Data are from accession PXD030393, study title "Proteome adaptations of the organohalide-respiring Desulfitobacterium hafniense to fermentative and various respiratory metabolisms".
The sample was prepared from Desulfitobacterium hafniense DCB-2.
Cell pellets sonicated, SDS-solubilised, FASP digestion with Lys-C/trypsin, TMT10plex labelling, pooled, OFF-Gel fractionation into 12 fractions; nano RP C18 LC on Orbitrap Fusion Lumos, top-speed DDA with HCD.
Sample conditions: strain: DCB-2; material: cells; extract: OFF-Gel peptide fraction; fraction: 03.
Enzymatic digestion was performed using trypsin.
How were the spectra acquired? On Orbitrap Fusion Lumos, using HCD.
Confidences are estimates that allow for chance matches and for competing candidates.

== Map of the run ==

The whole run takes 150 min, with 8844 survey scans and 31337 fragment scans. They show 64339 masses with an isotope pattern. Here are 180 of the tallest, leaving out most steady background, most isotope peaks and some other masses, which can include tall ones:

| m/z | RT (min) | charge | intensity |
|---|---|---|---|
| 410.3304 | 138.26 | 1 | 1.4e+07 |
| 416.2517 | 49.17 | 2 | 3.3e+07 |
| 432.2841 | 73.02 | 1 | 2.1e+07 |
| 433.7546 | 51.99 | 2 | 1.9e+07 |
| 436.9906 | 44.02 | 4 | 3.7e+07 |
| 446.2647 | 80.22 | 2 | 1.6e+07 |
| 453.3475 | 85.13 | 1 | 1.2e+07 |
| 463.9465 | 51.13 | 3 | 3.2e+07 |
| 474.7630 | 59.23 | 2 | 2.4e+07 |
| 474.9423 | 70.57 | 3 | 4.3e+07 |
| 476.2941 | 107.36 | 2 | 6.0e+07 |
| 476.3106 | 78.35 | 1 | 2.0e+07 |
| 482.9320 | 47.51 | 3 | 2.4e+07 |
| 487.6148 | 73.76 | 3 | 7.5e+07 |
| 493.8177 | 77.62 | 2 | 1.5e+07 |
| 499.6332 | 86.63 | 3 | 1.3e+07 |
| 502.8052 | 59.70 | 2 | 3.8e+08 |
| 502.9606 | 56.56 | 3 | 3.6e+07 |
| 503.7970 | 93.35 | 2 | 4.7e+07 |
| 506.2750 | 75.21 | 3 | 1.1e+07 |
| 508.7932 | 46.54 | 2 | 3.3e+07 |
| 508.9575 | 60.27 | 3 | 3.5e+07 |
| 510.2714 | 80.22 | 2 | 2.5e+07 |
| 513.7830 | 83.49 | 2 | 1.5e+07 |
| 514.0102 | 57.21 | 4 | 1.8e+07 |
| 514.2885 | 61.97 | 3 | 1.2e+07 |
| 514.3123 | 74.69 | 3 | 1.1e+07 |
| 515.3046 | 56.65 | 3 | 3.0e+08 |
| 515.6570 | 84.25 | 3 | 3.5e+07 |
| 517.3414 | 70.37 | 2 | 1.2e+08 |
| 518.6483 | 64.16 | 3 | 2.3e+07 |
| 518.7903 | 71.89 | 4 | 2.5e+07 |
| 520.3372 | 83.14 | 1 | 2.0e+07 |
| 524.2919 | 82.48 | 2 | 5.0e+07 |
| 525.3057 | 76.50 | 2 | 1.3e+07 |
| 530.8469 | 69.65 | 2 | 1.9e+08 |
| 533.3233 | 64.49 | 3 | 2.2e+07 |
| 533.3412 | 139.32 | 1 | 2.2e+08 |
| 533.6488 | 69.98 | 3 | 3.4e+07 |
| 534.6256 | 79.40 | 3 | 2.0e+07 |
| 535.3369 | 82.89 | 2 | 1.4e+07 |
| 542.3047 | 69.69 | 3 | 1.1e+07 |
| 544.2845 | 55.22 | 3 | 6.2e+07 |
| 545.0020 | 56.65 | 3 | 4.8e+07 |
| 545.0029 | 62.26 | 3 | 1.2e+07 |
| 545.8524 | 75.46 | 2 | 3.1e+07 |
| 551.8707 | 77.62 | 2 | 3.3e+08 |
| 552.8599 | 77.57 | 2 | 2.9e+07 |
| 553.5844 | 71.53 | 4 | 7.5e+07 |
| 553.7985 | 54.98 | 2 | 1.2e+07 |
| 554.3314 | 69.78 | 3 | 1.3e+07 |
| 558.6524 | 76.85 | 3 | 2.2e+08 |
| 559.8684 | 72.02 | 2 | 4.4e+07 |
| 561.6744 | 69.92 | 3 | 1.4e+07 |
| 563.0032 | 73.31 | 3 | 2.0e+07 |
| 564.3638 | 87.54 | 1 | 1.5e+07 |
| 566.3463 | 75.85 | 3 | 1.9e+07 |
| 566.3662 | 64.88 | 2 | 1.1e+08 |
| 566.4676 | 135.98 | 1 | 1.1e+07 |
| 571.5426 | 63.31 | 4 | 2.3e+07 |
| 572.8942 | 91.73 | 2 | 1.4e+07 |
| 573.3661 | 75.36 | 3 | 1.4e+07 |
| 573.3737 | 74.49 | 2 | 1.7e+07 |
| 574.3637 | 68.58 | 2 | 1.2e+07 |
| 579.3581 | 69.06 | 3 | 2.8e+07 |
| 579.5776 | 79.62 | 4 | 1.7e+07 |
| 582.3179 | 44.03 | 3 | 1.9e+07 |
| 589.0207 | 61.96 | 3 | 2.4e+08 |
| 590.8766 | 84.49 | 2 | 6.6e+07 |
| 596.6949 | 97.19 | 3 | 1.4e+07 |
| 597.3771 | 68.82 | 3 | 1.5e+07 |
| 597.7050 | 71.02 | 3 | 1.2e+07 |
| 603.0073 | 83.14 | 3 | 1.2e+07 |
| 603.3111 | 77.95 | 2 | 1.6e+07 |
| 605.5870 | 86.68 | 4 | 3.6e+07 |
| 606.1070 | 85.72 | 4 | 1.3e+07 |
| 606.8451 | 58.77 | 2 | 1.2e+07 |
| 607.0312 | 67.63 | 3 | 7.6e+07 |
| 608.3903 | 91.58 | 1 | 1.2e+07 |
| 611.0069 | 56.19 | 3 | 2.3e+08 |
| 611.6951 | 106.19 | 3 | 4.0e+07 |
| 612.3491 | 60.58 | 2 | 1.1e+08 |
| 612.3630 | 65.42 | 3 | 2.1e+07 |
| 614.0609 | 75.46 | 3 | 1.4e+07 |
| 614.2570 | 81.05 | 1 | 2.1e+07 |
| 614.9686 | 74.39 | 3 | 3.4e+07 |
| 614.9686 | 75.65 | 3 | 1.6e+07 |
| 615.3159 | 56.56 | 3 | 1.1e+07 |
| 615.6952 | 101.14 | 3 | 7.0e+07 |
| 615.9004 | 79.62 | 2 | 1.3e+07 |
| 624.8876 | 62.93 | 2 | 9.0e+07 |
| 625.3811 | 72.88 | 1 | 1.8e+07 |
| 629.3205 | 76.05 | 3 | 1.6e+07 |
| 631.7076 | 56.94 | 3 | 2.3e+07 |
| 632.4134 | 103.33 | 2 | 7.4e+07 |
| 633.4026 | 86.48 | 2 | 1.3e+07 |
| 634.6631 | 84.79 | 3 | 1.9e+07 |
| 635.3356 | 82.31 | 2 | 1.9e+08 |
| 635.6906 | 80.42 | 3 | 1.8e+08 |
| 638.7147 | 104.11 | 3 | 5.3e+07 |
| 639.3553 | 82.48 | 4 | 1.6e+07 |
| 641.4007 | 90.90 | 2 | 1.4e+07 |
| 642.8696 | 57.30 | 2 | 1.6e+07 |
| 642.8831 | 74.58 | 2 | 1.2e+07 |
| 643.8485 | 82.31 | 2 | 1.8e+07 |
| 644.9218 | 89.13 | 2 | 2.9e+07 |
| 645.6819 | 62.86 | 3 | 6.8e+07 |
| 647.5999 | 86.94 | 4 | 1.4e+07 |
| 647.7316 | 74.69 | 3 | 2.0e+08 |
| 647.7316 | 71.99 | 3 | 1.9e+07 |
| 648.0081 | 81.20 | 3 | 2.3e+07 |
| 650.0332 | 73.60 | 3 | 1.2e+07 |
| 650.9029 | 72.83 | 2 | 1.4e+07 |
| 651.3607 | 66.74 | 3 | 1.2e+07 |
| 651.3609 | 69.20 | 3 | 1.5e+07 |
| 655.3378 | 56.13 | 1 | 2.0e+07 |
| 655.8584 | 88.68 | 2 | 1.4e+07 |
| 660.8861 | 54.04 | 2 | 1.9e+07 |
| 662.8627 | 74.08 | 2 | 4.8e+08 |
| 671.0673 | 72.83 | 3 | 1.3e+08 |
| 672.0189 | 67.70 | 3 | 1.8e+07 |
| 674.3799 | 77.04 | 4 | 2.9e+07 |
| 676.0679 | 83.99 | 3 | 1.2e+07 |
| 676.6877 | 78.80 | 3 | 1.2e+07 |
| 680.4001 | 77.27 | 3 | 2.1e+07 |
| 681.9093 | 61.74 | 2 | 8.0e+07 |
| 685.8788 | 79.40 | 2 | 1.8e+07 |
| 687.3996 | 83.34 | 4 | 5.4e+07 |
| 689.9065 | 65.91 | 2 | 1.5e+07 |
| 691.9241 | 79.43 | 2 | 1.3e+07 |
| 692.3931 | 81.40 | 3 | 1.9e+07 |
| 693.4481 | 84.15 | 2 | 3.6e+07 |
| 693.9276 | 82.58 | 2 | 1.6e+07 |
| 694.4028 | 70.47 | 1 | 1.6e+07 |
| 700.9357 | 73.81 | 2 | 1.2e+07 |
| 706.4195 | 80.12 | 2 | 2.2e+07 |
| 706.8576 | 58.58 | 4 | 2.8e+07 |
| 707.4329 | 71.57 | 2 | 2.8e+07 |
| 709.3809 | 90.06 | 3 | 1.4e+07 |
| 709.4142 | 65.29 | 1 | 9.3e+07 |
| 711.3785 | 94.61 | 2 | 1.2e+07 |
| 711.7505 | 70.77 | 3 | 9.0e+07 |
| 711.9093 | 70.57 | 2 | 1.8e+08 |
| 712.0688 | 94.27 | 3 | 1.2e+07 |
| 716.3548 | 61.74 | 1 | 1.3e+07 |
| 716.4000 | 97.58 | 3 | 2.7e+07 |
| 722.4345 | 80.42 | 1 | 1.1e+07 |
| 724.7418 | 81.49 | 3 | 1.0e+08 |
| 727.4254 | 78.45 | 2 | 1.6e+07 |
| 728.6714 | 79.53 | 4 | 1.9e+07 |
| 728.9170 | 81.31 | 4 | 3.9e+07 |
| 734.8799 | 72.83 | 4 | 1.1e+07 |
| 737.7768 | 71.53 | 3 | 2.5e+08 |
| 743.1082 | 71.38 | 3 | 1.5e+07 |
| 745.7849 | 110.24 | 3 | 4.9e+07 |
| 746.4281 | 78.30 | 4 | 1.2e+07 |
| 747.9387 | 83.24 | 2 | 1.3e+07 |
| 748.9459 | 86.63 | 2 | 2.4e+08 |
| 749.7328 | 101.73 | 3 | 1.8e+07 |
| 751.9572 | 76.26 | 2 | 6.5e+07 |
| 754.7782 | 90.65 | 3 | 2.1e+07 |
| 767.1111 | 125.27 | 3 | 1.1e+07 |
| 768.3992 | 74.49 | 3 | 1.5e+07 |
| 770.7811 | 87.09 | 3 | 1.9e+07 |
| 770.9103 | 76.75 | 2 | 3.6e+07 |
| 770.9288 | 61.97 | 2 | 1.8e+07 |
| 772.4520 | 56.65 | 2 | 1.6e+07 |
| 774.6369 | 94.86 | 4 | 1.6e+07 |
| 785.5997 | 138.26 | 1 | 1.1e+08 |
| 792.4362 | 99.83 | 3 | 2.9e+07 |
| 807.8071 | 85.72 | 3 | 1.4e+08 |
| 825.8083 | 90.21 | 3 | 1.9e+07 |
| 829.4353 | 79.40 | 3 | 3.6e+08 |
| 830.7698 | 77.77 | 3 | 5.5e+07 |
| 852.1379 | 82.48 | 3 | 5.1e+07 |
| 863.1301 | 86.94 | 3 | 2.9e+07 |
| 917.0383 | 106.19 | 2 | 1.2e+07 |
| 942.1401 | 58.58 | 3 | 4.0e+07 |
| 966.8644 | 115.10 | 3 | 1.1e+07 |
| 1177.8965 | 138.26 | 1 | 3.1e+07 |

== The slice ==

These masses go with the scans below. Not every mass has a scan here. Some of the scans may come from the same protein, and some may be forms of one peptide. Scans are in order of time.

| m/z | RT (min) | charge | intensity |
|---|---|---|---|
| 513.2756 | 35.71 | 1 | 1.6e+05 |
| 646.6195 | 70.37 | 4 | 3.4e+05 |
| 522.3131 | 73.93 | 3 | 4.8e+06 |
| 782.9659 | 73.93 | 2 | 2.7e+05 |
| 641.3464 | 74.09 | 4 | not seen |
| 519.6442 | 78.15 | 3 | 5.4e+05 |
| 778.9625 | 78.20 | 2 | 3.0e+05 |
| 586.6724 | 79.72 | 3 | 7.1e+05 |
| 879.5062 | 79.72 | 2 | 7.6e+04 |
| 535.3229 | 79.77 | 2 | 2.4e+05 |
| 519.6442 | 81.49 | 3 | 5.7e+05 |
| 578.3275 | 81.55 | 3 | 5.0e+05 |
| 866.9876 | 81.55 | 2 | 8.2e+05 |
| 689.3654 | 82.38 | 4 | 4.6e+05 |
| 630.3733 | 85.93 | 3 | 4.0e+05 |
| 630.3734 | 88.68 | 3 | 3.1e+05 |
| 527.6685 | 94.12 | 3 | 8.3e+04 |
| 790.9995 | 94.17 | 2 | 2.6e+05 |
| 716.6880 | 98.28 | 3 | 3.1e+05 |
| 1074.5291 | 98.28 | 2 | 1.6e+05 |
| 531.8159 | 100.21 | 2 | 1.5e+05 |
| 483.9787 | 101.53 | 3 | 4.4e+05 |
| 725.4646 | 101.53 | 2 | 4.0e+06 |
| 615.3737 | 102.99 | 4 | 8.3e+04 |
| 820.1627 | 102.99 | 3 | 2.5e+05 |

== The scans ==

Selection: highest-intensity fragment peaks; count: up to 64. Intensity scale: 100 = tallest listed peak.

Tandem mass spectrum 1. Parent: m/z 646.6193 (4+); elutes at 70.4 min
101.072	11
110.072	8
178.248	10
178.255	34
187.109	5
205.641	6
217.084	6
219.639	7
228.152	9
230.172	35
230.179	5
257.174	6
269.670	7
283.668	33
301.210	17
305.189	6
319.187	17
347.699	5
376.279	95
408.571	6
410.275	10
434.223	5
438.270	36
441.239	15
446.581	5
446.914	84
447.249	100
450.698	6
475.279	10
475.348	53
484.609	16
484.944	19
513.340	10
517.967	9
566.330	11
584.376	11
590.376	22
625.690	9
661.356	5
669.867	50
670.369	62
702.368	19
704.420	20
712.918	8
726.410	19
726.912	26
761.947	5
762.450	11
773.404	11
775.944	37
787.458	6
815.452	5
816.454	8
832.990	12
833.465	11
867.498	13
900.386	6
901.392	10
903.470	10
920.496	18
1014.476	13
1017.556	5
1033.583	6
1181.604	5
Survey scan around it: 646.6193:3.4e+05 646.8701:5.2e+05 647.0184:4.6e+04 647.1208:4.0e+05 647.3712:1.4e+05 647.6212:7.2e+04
Proposed peptide: (tmt)-AHQAGGDK(tmt)DIVISENDVK(tmt) - confident, 99%
Fragment annotation:
376.279,y1
475.348,y2
590.376,y3
704.420,y4
833.465,y5
920.496,y6
1033.583,y7
301.210,b1
438.270,b2
219.639,b2^2
566.330,b3
283.668,b3^2
319.187,b4^2
347.699,b5^2
408.571,b8^3
669.867,b9^2
446.914,b9^3
726.410,b10^2
484.609,b10^3
775.944,b11^2
815.452,y5-H2O
903.470,y6-NH3
661.356,b9-NH3^2
867.498,b13-NH3^2
410.275,a2
217.084,int SE
101.072,Q immonium
110.072,H immonium
230.172,cleaved tag
447.249,b9^3+i
484.944,b10^3+i
670.369,b9^2+i
726.912,b10^2+i

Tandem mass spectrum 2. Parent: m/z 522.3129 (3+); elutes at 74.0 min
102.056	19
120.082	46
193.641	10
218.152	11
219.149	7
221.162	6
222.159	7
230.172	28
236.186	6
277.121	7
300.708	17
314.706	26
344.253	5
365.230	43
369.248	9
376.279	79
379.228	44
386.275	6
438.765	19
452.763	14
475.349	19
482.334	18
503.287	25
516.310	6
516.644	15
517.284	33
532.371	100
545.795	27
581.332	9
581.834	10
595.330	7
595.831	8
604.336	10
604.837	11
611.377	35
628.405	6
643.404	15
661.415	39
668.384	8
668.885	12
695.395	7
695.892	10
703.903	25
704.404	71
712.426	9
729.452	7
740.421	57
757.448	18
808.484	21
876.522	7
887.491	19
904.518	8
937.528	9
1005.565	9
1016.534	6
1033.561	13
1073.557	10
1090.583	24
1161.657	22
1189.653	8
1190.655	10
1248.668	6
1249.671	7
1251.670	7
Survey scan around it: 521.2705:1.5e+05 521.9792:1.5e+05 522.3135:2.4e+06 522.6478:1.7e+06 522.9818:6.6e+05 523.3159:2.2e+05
Proposed peptide: (tmt)-RIEEFEGVK(tmt) - confident, 99%
Fragment annotation:
376.279,y1
475.349,y2
532.371,y3
661.415,y4
808.484,y5
937.528,y6
386.275,b1
193.641,b1^2
628.405,b3
314.706,b3^2
757.448,b4
379.228,b4^2
904.518,b5
452.763,b5^2
1033.561,b6
517.284,b6^2
1090.583,b7
545.795,b7^2
1189.653,b8
595.330,b8^2
643.404,y4-H2O
1161.657,y8-H2O
581.332,y8-H2O^2
482.334,b2-NH3
611.377,b3-NH3
740.421,b4-NH3
887.491,b5-NH3
1016.534,b6-NH3
1073.557,b7-NH3
729.452,a4
876.522,a5
1005.565,a6
516.310,parent-H2O^3
277.121,int EF
102.056,E immonium
120.082,F immonium
230.172,cleaved tag
581.834,y8-H2O^2+i
595.831,b8^2+i
1190.655,b8+i

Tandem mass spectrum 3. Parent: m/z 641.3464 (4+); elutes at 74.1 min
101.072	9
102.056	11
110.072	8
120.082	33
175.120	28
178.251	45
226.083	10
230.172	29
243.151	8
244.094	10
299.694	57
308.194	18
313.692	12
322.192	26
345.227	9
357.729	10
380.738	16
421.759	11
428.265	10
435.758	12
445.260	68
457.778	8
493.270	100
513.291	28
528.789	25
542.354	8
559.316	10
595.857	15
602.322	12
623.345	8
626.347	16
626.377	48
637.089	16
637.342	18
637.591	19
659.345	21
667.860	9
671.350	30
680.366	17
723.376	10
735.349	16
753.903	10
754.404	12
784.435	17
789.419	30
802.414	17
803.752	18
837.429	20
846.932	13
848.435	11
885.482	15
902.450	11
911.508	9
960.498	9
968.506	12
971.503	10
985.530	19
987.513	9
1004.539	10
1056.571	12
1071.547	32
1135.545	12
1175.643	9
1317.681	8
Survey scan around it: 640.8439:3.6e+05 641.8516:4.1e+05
Proposed peptide: (tmt)-RQEVQDAFNQLDENNK(tmt)R - confident, 99%
Fragment annotation:
175.120,y1
380.738,y4^2
445.260,y5^2
1004.539,y6
559.316,y7^2
623.345,y8^2
680.366,y9^2
753.903,y10^2
789.419,y11^2
846.932,y12^2
960.498,y14^2
322.192,b3^2
435.758,b5^2
985.530,b6
493.270,b6^2
1056.571,b7
528.789,b7^2
602.322,b8^2
1317.681,b9
659.345,b9^2
723.376,b10^2
837.429,b12^2
987.513,y6-NH3
902.450,y13-NH3^2
626.347,b3-NH3
968.506,b6-NH3
637.089,parent-NH3^4
244.094,int QD
101.072,Q immonium
102.056,E immonium
120.082,F immonium
230.172,cleaved tag
637.342,parent-NH3^4+i
637.591,parent-NH3^4+2i
754.404,y10^2+i

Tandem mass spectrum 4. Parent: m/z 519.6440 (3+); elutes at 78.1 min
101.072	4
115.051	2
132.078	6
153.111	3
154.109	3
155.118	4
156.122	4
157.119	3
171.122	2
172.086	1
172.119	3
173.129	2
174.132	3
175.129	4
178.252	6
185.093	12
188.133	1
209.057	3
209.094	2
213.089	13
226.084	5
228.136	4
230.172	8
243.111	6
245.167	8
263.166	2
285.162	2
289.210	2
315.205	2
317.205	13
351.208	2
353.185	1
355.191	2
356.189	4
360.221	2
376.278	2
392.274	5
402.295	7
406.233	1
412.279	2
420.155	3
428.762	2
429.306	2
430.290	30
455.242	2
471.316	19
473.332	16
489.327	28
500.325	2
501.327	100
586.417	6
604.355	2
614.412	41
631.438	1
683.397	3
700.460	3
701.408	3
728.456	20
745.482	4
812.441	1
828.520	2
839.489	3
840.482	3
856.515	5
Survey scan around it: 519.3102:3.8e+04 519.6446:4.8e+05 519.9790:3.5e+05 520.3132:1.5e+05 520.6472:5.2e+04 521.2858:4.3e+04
Proposed peptide: (tmt)-SIAINQPDP(ox)K(tmt) - fairly confident, 90%
Fragment annotation:
376.278,y1
489.327,y2
245.167,y2^2
604.355,y3
701.408,y4
351.208,y4^2
317.205,b1
430.290,b2
501.327,b3
614.412,b4
728.456,b5
856.515,b6
471.316,y2-H2O
683.397,y4-H2O
812.441,y5-NH3
406.233,y5-H2O^2
412.279,b2-H2O
839.489,b6-NH3
289.210,a1
402.295,a2
473.332,a3
586.417,a4
700.460,a5
828.520,a6
185.093,int PD-CO
213.089,int PD
228.136,int IN
243.111,int NQ
101.072,Q immonium
230.172,cleaved tag

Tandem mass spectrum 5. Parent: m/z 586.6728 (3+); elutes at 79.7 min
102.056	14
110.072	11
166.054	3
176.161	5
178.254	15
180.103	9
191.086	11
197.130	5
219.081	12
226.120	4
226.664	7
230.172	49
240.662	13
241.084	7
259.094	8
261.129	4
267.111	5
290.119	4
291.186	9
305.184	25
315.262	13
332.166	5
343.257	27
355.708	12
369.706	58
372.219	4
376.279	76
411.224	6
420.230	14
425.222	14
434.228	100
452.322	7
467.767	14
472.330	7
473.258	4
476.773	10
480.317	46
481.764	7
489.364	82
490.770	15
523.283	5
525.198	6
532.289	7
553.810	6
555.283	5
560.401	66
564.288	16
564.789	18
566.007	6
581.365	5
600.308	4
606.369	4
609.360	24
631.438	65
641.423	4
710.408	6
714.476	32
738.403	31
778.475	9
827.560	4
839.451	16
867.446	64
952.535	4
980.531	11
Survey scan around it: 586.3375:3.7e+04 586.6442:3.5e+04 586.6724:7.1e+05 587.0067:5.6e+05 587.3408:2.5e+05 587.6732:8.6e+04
Proposed peptide: (tmt)-IHEEEIM(ox)AALK(tmt) - confident, 99%
Fragment annotation:
376.279,y1
489.364,y2
560.401,y3
631.438,y4
778.475,y5
343.257,b1
480.317,b2
240.662,b2^2
609.360,b3
305.184,b3^2
738.403,b4
369.706,b4^2
867.446,b5
434.228,b5^2
980.531,b6
490.770,b6^2
564.288,b7^2
714.476,y5-CH4SO
827.560,y6-CH4SO
425.222,b5-H2O^2
481.764,b6-H2O^2
555.283,b7-H2O^2
315.262,a1
452.322,a2
581.365,a3
710.408,a4
839.451,a5
952.535,a6
191.086,int M(ox)A-CO
219.081,int M(ox)A
241.084,int EE-H2O
259.094,int EE
261.129,int IM(ox)
267.111,int HE
290.119,int M(ox)AA
332.166,int IM(ox)A
525.198,int HEEE
102.056,E immonium
110.072,H immonium
230.172,cleaved tag
564.789,b7^2+i

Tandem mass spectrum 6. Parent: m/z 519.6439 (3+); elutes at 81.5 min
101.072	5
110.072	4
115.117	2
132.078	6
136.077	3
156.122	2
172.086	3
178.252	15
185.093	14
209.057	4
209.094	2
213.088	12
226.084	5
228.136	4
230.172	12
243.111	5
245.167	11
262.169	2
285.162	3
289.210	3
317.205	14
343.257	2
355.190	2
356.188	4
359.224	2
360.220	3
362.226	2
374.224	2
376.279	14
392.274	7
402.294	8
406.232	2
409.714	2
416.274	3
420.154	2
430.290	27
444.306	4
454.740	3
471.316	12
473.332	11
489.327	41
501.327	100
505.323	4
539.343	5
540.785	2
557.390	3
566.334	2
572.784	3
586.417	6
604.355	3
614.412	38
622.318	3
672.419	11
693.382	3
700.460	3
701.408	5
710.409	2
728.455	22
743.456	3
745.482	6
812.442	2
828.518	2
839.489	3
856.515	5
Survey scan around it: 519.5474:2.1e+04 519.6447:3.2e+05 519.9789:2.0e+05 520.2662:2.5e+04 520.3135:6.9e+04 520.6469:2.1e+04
The same precursor as scan 4, but 3 min later. The peaks in common include that scan's b4, b5, b6, y1, y2, y2^2, y3 and y4.
Proposed peptide: (tmt)-SIAINQPDP(ox)K(tmt) - fairly confident, 90%
Fragment annotation:
376.279,y1
489.327,y2
245.167,y2^2
604.355,y3
701.408,y4
317.205,b1
430.290,b2
501.327,b3
614.412,b4
728.455,b5
856.515,b6
471.316,y2-H2O
812.442,y5-NH3
406.232,y5-H2O^2
839.489,b6-NH3
289.210,a1
402.294,a2
473.332,a3
586.417,a4
700.460,a5
828.518,a6
185.093,int PD-CO
213.088,int PD
228.136,int IN
243.111,int NQ
101.072,Q immonium
230.172,cleaved tag

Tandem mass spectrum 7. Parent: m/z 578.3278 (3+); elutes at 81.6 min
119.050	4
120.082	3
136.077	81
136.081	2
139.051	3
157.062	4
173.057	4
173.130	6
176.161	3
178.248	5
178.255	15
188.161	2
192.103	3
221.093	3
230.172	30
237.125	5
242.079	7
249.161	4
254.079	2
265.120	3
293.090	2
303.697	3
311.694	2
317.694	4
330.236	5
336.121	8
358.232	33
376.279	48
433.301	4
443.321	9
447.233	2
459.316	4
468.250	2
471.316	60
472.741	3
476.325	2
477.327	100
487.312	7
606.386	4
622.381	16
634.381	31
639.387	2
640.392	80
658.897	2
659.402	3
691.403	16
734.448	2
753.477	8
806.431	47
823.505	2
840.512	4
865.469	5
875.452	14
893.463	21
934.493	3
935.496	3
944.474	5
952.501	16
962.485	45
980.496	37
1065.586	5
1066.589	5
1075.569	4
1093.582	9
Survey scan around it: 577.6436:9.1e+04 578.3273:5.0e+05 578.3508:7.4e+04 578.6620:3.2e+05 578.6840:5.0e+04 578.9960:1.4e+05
Proposed peptide: (tmt)-QIYGDSSLYTK(tmt) - confident, 99%
Fragment annotation:
376.279,y1
477.327,y2
640.392,y3
753.477,y4
840.512,y5
358.232,b1
471.316,b2
634.381,b3
691.403,b4
806.431,b5
893.463,b6
980.496,b7
1093.582,b8
459.316,y2-H2O
622.381,y3-H2O
311.694,y3-H2O^2
875.452,b6-H2O
962.485,b7-H2O
1075.569,b8-H2O
330.236,a1
443.321,a2
606.386,a3
865.469,a6
952.501,a7
1065.586,a8
173.057,int GD
221.093,int YG
237.125,int YT-CO
265.120,int YT
336.121,int YGD
136.077,Y immonium
230.172,cleaved tag
1066.589,a8+i

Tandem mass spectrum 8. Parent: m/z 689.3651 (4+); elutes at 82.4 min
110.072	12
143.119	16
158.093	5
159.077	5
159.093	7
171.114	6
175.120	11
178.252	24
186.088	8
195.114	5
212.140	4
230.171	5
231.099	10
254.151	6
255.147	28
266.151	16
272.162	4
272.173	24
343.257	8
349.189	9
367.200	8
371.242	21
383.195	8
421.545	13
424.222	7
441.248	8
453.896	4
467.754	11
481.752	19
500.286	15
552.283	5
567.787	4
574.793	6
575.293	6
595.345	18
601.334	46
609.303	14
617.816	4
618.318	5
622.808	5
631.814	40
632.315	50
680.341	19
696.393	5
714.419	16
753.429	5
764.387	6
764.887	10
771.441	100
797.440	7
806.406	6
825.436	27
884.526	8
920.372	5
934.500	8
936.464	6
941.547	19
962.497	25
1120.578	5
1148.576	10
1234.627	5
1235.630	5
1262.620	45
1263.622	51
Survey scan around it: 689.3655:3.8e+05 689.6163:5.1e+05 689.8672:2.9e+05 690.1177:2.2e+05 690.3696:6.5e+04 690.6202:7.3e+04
Proposed peptide: (tmt)-IHDTEHWNPPATGQGIGLTEVPR - confident, 99%
Fragment annotation:
175.120,y1
272.173,y2
371.242,y3
500.286,y4
601.334,y5
714.419,y6
771.441,y7
884.526,y8
941.547,y9
343.257,b1
595.345,b3
696.393,b4
825.436,b5
962.497,b6
481.752,b6^2
1148.576,b7
574.793,b7^2
1262.620,b8
631.814,b8^2
421.545,b8^3
680.341,b9^2
453.896,b9^3
764.387,b11^2
158.093,y1-NH3
255.147,y2-NH3
753.429,y7-H2O
622.808,b8-H2O^2
797.440,a5
934.500,a6
1120.578,a7
1234.627,a8
143.119,int GI-CO
159.077,int TG
171.114,int GI
186.088,int GQ
195.114,int PP
231.099,int TE
254.151,int GLT-H2O
266.151,int PPA
272.162,int GLT
367.200,int PPAT
424.222,int PPATG
552.283,int PPATGQ
110.072,H immonium
159.093,W immonium
230.171,cleaved tag
575.293,b7^2+i
632.315,b8^2+i
764.887,b11^2+i
1235.630,a8+i
1263.622,b8+i

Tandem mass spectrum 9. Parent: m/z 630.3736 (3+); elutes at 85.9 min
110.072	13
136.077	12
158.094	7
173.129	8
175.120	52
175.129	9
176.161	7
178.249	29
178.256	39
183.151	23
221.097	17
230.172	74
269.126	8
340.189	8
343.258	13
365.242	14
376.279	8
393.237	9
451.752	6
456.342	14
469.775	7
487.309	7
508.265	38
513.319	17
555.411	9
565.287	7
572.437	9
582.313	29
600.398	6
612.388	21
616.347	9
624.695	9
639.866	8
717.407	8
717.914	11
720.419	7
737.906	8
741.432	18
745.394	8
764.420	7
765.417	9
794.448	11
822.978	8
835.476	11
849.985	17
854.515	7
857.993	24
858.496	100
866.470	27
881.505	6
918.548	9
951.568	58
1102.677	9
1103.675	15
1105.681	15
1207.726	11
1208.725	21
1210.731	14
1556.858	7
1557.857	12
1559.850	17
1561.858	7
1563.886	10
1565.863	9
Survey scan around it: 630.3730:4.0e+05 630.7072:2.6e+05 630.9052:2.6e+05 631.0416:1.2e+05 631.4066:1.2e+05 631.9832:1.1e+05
Proposed peptide: no reliable match

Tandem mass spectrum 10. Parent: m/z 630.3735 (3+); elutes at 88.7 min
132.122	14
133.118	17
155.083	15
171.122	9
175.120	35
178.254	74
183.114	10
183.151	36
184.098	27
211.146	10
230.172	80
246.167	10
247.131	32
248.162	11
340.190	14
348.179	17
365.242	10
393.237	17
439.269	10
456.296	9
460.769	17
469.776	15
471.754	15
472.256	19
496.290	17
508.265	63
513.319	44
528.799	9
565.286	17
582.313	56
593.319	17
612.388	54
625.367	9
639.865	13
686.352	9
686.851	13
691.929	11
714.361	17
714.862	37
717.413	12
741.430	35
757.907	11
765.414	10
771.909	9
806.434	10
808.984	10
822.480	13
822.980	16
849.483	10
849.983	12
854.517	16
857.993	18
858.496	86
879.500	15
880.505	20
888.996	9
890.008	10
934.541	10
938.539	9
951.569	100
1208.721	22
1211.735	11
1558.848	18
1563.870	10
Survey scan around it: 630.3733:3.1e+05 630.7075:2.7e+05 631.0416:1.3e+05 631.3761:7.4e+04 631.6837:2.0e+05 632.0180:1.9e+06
Proposed peptide: not identified

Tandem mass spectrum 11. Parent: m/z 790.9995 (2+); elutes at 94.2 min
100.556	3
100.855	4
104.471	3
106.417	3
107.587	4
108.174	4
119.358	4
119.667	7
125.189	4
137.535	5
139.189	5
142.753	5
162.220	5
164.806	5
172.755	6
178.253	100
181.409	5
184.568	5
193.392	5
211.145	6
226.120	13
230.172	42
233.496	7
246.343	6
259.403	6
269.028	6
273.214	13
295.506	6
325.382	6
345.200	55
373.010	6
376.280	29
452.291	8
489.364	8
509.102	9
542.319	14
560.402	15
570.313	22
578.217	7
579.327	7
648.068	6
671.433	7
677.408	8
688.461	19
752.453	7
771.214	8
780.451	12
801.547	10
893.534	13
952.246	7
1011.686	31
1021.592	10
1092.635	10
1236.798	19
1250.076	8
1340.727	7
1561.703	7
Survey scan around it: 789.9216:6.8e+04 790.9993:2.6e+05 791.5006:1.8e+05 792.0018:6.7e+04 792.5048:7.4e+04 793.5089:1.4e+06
Proposed peptide: (tmt)-DPQPLIQAIK(tmt) - confident, 99%
Fragment annotation:
376.280,y1
489.364,y2
560.402,y3
688.461,y4
801.547,y5
1011.686,y7
1236.798,y9
345.200,b1
570.313,b3
780.451,b5
893.534,b6
1021.592,b7
1092.635,b8
671.433,y4-NH3
542.319,a3
752.453,a5
211.145,int PL
226.120,int PQ
452.291,int QPLI
677.408,int PQPLIQ
230.172,cleaved tag

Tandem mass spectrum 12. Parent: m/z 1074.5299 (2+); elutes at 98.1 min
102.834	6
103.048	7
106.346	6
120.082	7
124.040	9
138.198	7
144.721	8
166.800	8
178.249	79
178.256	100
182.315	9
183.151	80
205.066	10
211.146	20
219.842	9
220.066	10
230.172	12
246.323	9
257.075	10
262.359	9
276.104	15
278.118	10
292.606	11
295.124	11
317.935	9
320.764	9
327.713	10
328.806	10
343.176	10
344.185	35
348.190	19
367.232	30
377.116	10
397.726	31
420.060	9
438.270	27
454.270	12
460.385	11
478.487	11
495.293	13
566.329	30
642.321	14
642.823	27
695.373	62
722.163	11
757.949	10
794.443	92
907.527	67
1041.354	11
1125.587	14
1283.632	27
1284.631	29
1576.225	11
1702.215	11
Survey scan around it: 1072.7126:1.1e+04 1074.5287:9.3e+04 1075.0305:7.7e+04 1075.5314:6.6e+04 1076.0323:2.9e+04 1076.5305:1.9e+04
Proposed peptide: (tmt)-HAGAEVIC(cam)TDVGM(ox)AFPLD - confident, 99%
Fragment annotation:
344.185,y3
367.232,b1
438.270,b2
495.293,b3
566.329,b4
695.373,b5
794.443,b6
907.527,b7
1283.632,b10
642.321,b10^2
276.104,int GM(ox)A
377.116,int C(cam)TD
120.082,F immonium
230.172,cleaved tag
1284.631,b10+i

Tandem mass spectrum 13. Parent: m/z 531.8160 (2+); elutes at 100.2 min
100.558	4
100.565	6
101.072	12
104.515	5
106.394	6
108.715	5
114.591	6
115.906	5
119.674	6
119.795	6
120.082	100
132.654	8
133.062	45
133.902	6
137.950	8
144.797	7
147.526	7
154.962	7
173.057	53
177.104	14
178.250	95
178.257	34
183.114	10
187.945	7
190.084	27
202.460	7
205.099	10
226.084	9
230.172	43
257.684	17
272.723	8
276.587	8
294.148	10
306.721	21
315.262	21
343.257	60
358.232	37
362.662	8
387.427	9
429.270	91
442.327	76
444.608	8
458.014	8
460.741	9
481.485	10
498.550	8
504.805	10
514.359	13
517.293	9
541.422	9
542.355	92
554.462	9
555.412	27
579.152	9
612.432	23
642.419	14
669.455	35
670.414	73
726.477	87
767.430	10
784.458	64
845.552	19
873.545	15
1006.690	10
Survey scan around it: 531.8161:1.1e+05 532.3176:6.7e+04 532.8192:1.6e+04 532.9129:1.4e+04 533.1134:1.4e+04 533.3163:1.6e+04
Proposed peptide: (tmt)-IVIGGGFGN - confident, 99%
Fragment annotation:
133.062,y1
190.084,y2
343.257,b1
442.327,b2
555.412,b3
612.432,b4
669.455,b5
726.477,b6
873.545,b7
173.057,y2-NH3
315.262,a1
845.552,a7
120.082,F immonium
230.172,cleaved tag

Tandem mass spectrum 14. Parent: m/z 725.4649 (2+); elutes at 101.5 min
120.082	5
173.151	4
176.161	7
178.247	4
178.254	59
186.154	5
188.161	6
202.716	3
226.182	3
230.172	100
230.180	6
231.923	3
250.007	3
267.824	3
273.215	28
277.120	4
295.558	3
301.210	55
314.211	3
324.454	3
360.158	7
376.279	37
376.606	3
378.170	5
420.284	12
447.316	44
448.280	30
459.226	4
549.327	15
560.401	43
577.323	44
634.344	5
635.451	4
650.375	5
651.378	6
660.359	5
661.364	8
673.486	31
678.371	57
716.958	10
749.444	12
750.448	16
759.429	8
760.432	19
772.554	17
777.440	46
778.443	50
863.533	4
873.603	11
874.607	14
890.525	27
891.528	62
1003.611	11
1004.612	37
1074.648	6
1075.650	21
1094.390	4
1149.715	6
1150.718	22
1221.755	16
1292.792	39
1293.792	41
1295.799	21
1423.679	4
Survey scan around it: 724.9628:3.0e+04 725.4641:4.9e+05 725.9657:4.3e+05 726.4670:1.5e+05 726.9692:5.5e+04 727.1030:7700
Proposed peptide: (tmt)-AFETVILAK(tmt) - confident, 99%
Fragment annotation:
376.279,y1
447.316,y2
560.401,y3
673.486,y4
772.554,y5
873.603,y6
1149.715,y8
301.210,b1
448.280,b2
577.323,b3
678.371,b4
777.440,b5
890.525,b6
1003.611,b7
1074.648,b8
660.359,b4-H2O
759.429,b5-H2O
273.215,a1
420.284,a2
549.327,a3
650.375,a4
749.444,a5
277.120,int FE
314.211,int TVI
360.158,int FET-H2O
378.170,int FET
120.082,F immonium
230.172,cleaved tag

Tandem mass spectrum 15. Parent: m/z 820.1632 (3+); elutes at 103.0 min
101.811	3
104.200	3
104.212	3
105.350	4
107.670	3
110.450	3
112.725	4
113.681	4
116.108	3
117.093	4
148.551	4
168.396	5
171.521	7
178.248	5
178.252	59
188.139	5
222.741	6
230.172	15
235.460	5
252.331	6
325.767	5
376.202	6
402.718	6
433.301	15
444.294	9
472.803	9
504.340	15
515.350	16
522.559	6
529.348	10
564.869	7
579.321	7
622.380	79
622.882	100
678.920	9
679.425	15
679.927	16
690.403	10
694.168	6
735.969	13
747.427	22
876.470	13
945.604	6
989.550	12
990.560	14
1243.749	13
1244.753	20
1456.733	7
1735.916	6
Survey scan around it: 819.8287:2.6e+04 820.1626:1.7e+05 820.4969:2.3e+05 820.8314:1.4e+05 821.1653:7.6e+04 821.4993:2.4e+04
Proposed peptide: (tmt)-K(tmt)ATQGLADLILEGGEAGK(tmt) - confident, 99%
Fragment annotation:
433.301,y2
504.340,y3
690.403,y5
747.427,y6
876.470,y7
989.550,y8
444.294,b4^2
472.803,b5^2
529.348,b6^2
564.869,b7^2
1243.749,b8
622.380,b8^2
678.920,b9^2
230.172,cleaved tag
622.882,b8^2+i
679.425,b9^2+i
679.927,b9^2+2i
990.560,y8+i

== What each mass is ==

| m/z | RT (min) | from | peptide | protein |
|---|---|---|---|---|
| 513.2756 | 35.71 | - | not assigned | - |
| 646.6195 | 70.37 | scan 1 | (tmt)-AHQAGGDK(tmt)DIVISENDVK(tmt) | Ferredoxin (B8FXA0) |
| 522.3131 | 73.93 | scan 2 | (tmt)-RIEEFEGVK(tmt) | pyrR |
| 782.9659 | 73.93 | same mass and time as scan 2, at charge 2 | (tmt)-RIEEFEGVK(tmt) | pyrR |
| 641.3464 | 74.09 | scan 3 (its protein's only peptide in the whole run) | (tmt)-RQEVQDAFNQLDENNK(tmt)R | DNA-damage-inducible protein D (B8FT82) (rests on one peptide) |
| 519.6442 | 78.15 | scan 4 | (tmt)-SIAINQPDP(ox)K(tmt) | cobT |
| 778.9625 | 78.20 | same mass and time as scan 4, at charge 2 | (tmt)-SIAINQPDP(ox)K(tmt) | cobT |
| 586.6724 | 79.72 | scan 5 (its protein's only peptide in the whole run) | (tmt)-IHEEEIM(ox)AALK(tmt) | Aldehyde dehydrogenase (B8FSK4) (rests on one peptide) |
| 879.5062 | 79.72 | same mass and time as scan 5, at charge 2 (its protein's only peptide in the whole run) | (tmt)-IHEEEIM(ox)AALK(tmt) | Aldehyde dehydrogenase (B8FSK4) (rests on one peptide) |
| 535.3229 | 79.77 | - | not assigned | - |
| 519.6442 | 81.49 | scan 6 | (tmt)-SIAINQPDP(ox)K(tmt) | cobT |
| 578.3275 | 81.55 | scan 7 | (tmt)-QIYGDSSLYTK(tmt) | Peptidoglycan-binding LysM (B8FSU3) |
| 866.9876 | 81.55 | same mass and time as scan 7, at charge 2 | (tmt)-QIYGDSSLYTK(tmt) | Peptidoglycan-binding LysM (B8FSU3) |
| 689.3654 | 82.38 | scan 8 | (tmt)-IHDTEHWNPPATGQGIGLTEVPR | Hydrogen:quinone oxidoreductase (B8FWF6) |
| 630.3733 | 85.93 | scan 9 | not assigned | - |
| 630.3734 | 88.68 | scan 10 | not assigned | - |
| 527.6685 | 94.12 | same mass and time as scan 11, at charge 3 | (tmt)-DPQPLIQAIK(tmt) | uroporphyrinogen-III C-methyltransferase (B8G2M1) |
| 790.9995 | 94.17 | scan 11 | (tmt)-DPQPLIQAIK(tmt) | uroporphyrinogen-III C-methyltransferase (B8G2M1) |
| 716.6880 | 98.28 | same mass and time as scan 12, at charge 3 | (tmt)-HAGAEVIC(cam)TDVGM(ox)AFPLD | cobT |
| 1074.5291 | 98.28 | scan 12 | (tmt)-HAGAEVIC(cam)TDVGM(ox)AFPLD | cobT |
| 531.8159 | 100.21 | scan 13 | (tmt)-IVIGGGFGN | Ferredoxin (B8FXA0) |
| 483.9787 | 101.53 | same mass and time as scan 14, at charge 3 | (tmt)-AFETVILAK(tmt) | Hydrogen:quinone oxidoreductase (B8FWF6) |
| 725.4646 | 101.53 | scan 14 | (tmt)-AFETVILAK(tmt) | Hydrogen:quinone oxidoreductase (B8FWF6) |
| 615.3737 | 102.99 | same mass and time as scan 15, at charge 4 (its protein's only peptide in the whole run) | (tmt)-K(tmt)ATQGLADLILEGGEAGK(tmt) | Phosphoglucomutase (B8FXC0) (rests on one peptide) |
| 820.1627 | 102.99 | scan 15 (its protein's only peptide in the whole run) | (tmt)-K(tmt)ATQGLADLILEGGEAGK(tmt) | Phosphoglucomutase (B8FXC0) (rests on one peptide) |

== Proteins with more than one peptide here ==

- Scans 1 and 13: 2 peptides of Ferredoxin (Dhaf_2795, B8FXA0). These scans cover residues 495-512 and 542-550 of its 638 residues.
- Scans 4, 6 and 12: 2 peptides of Nicotinate-nucleotide--dimethylbenzimidazole phosphoribosyltransferase (cobT, B8G2F3). These scans cover residues 122-139 and 238-247 of its 368 residues.
- Scans 8 and 14: 2 peptides of Hydrogen:quinone oxidoreductase (Dhaf_2742, B8FWF6). These scans cover residues 381-389 and 408-430 of its 518 residues.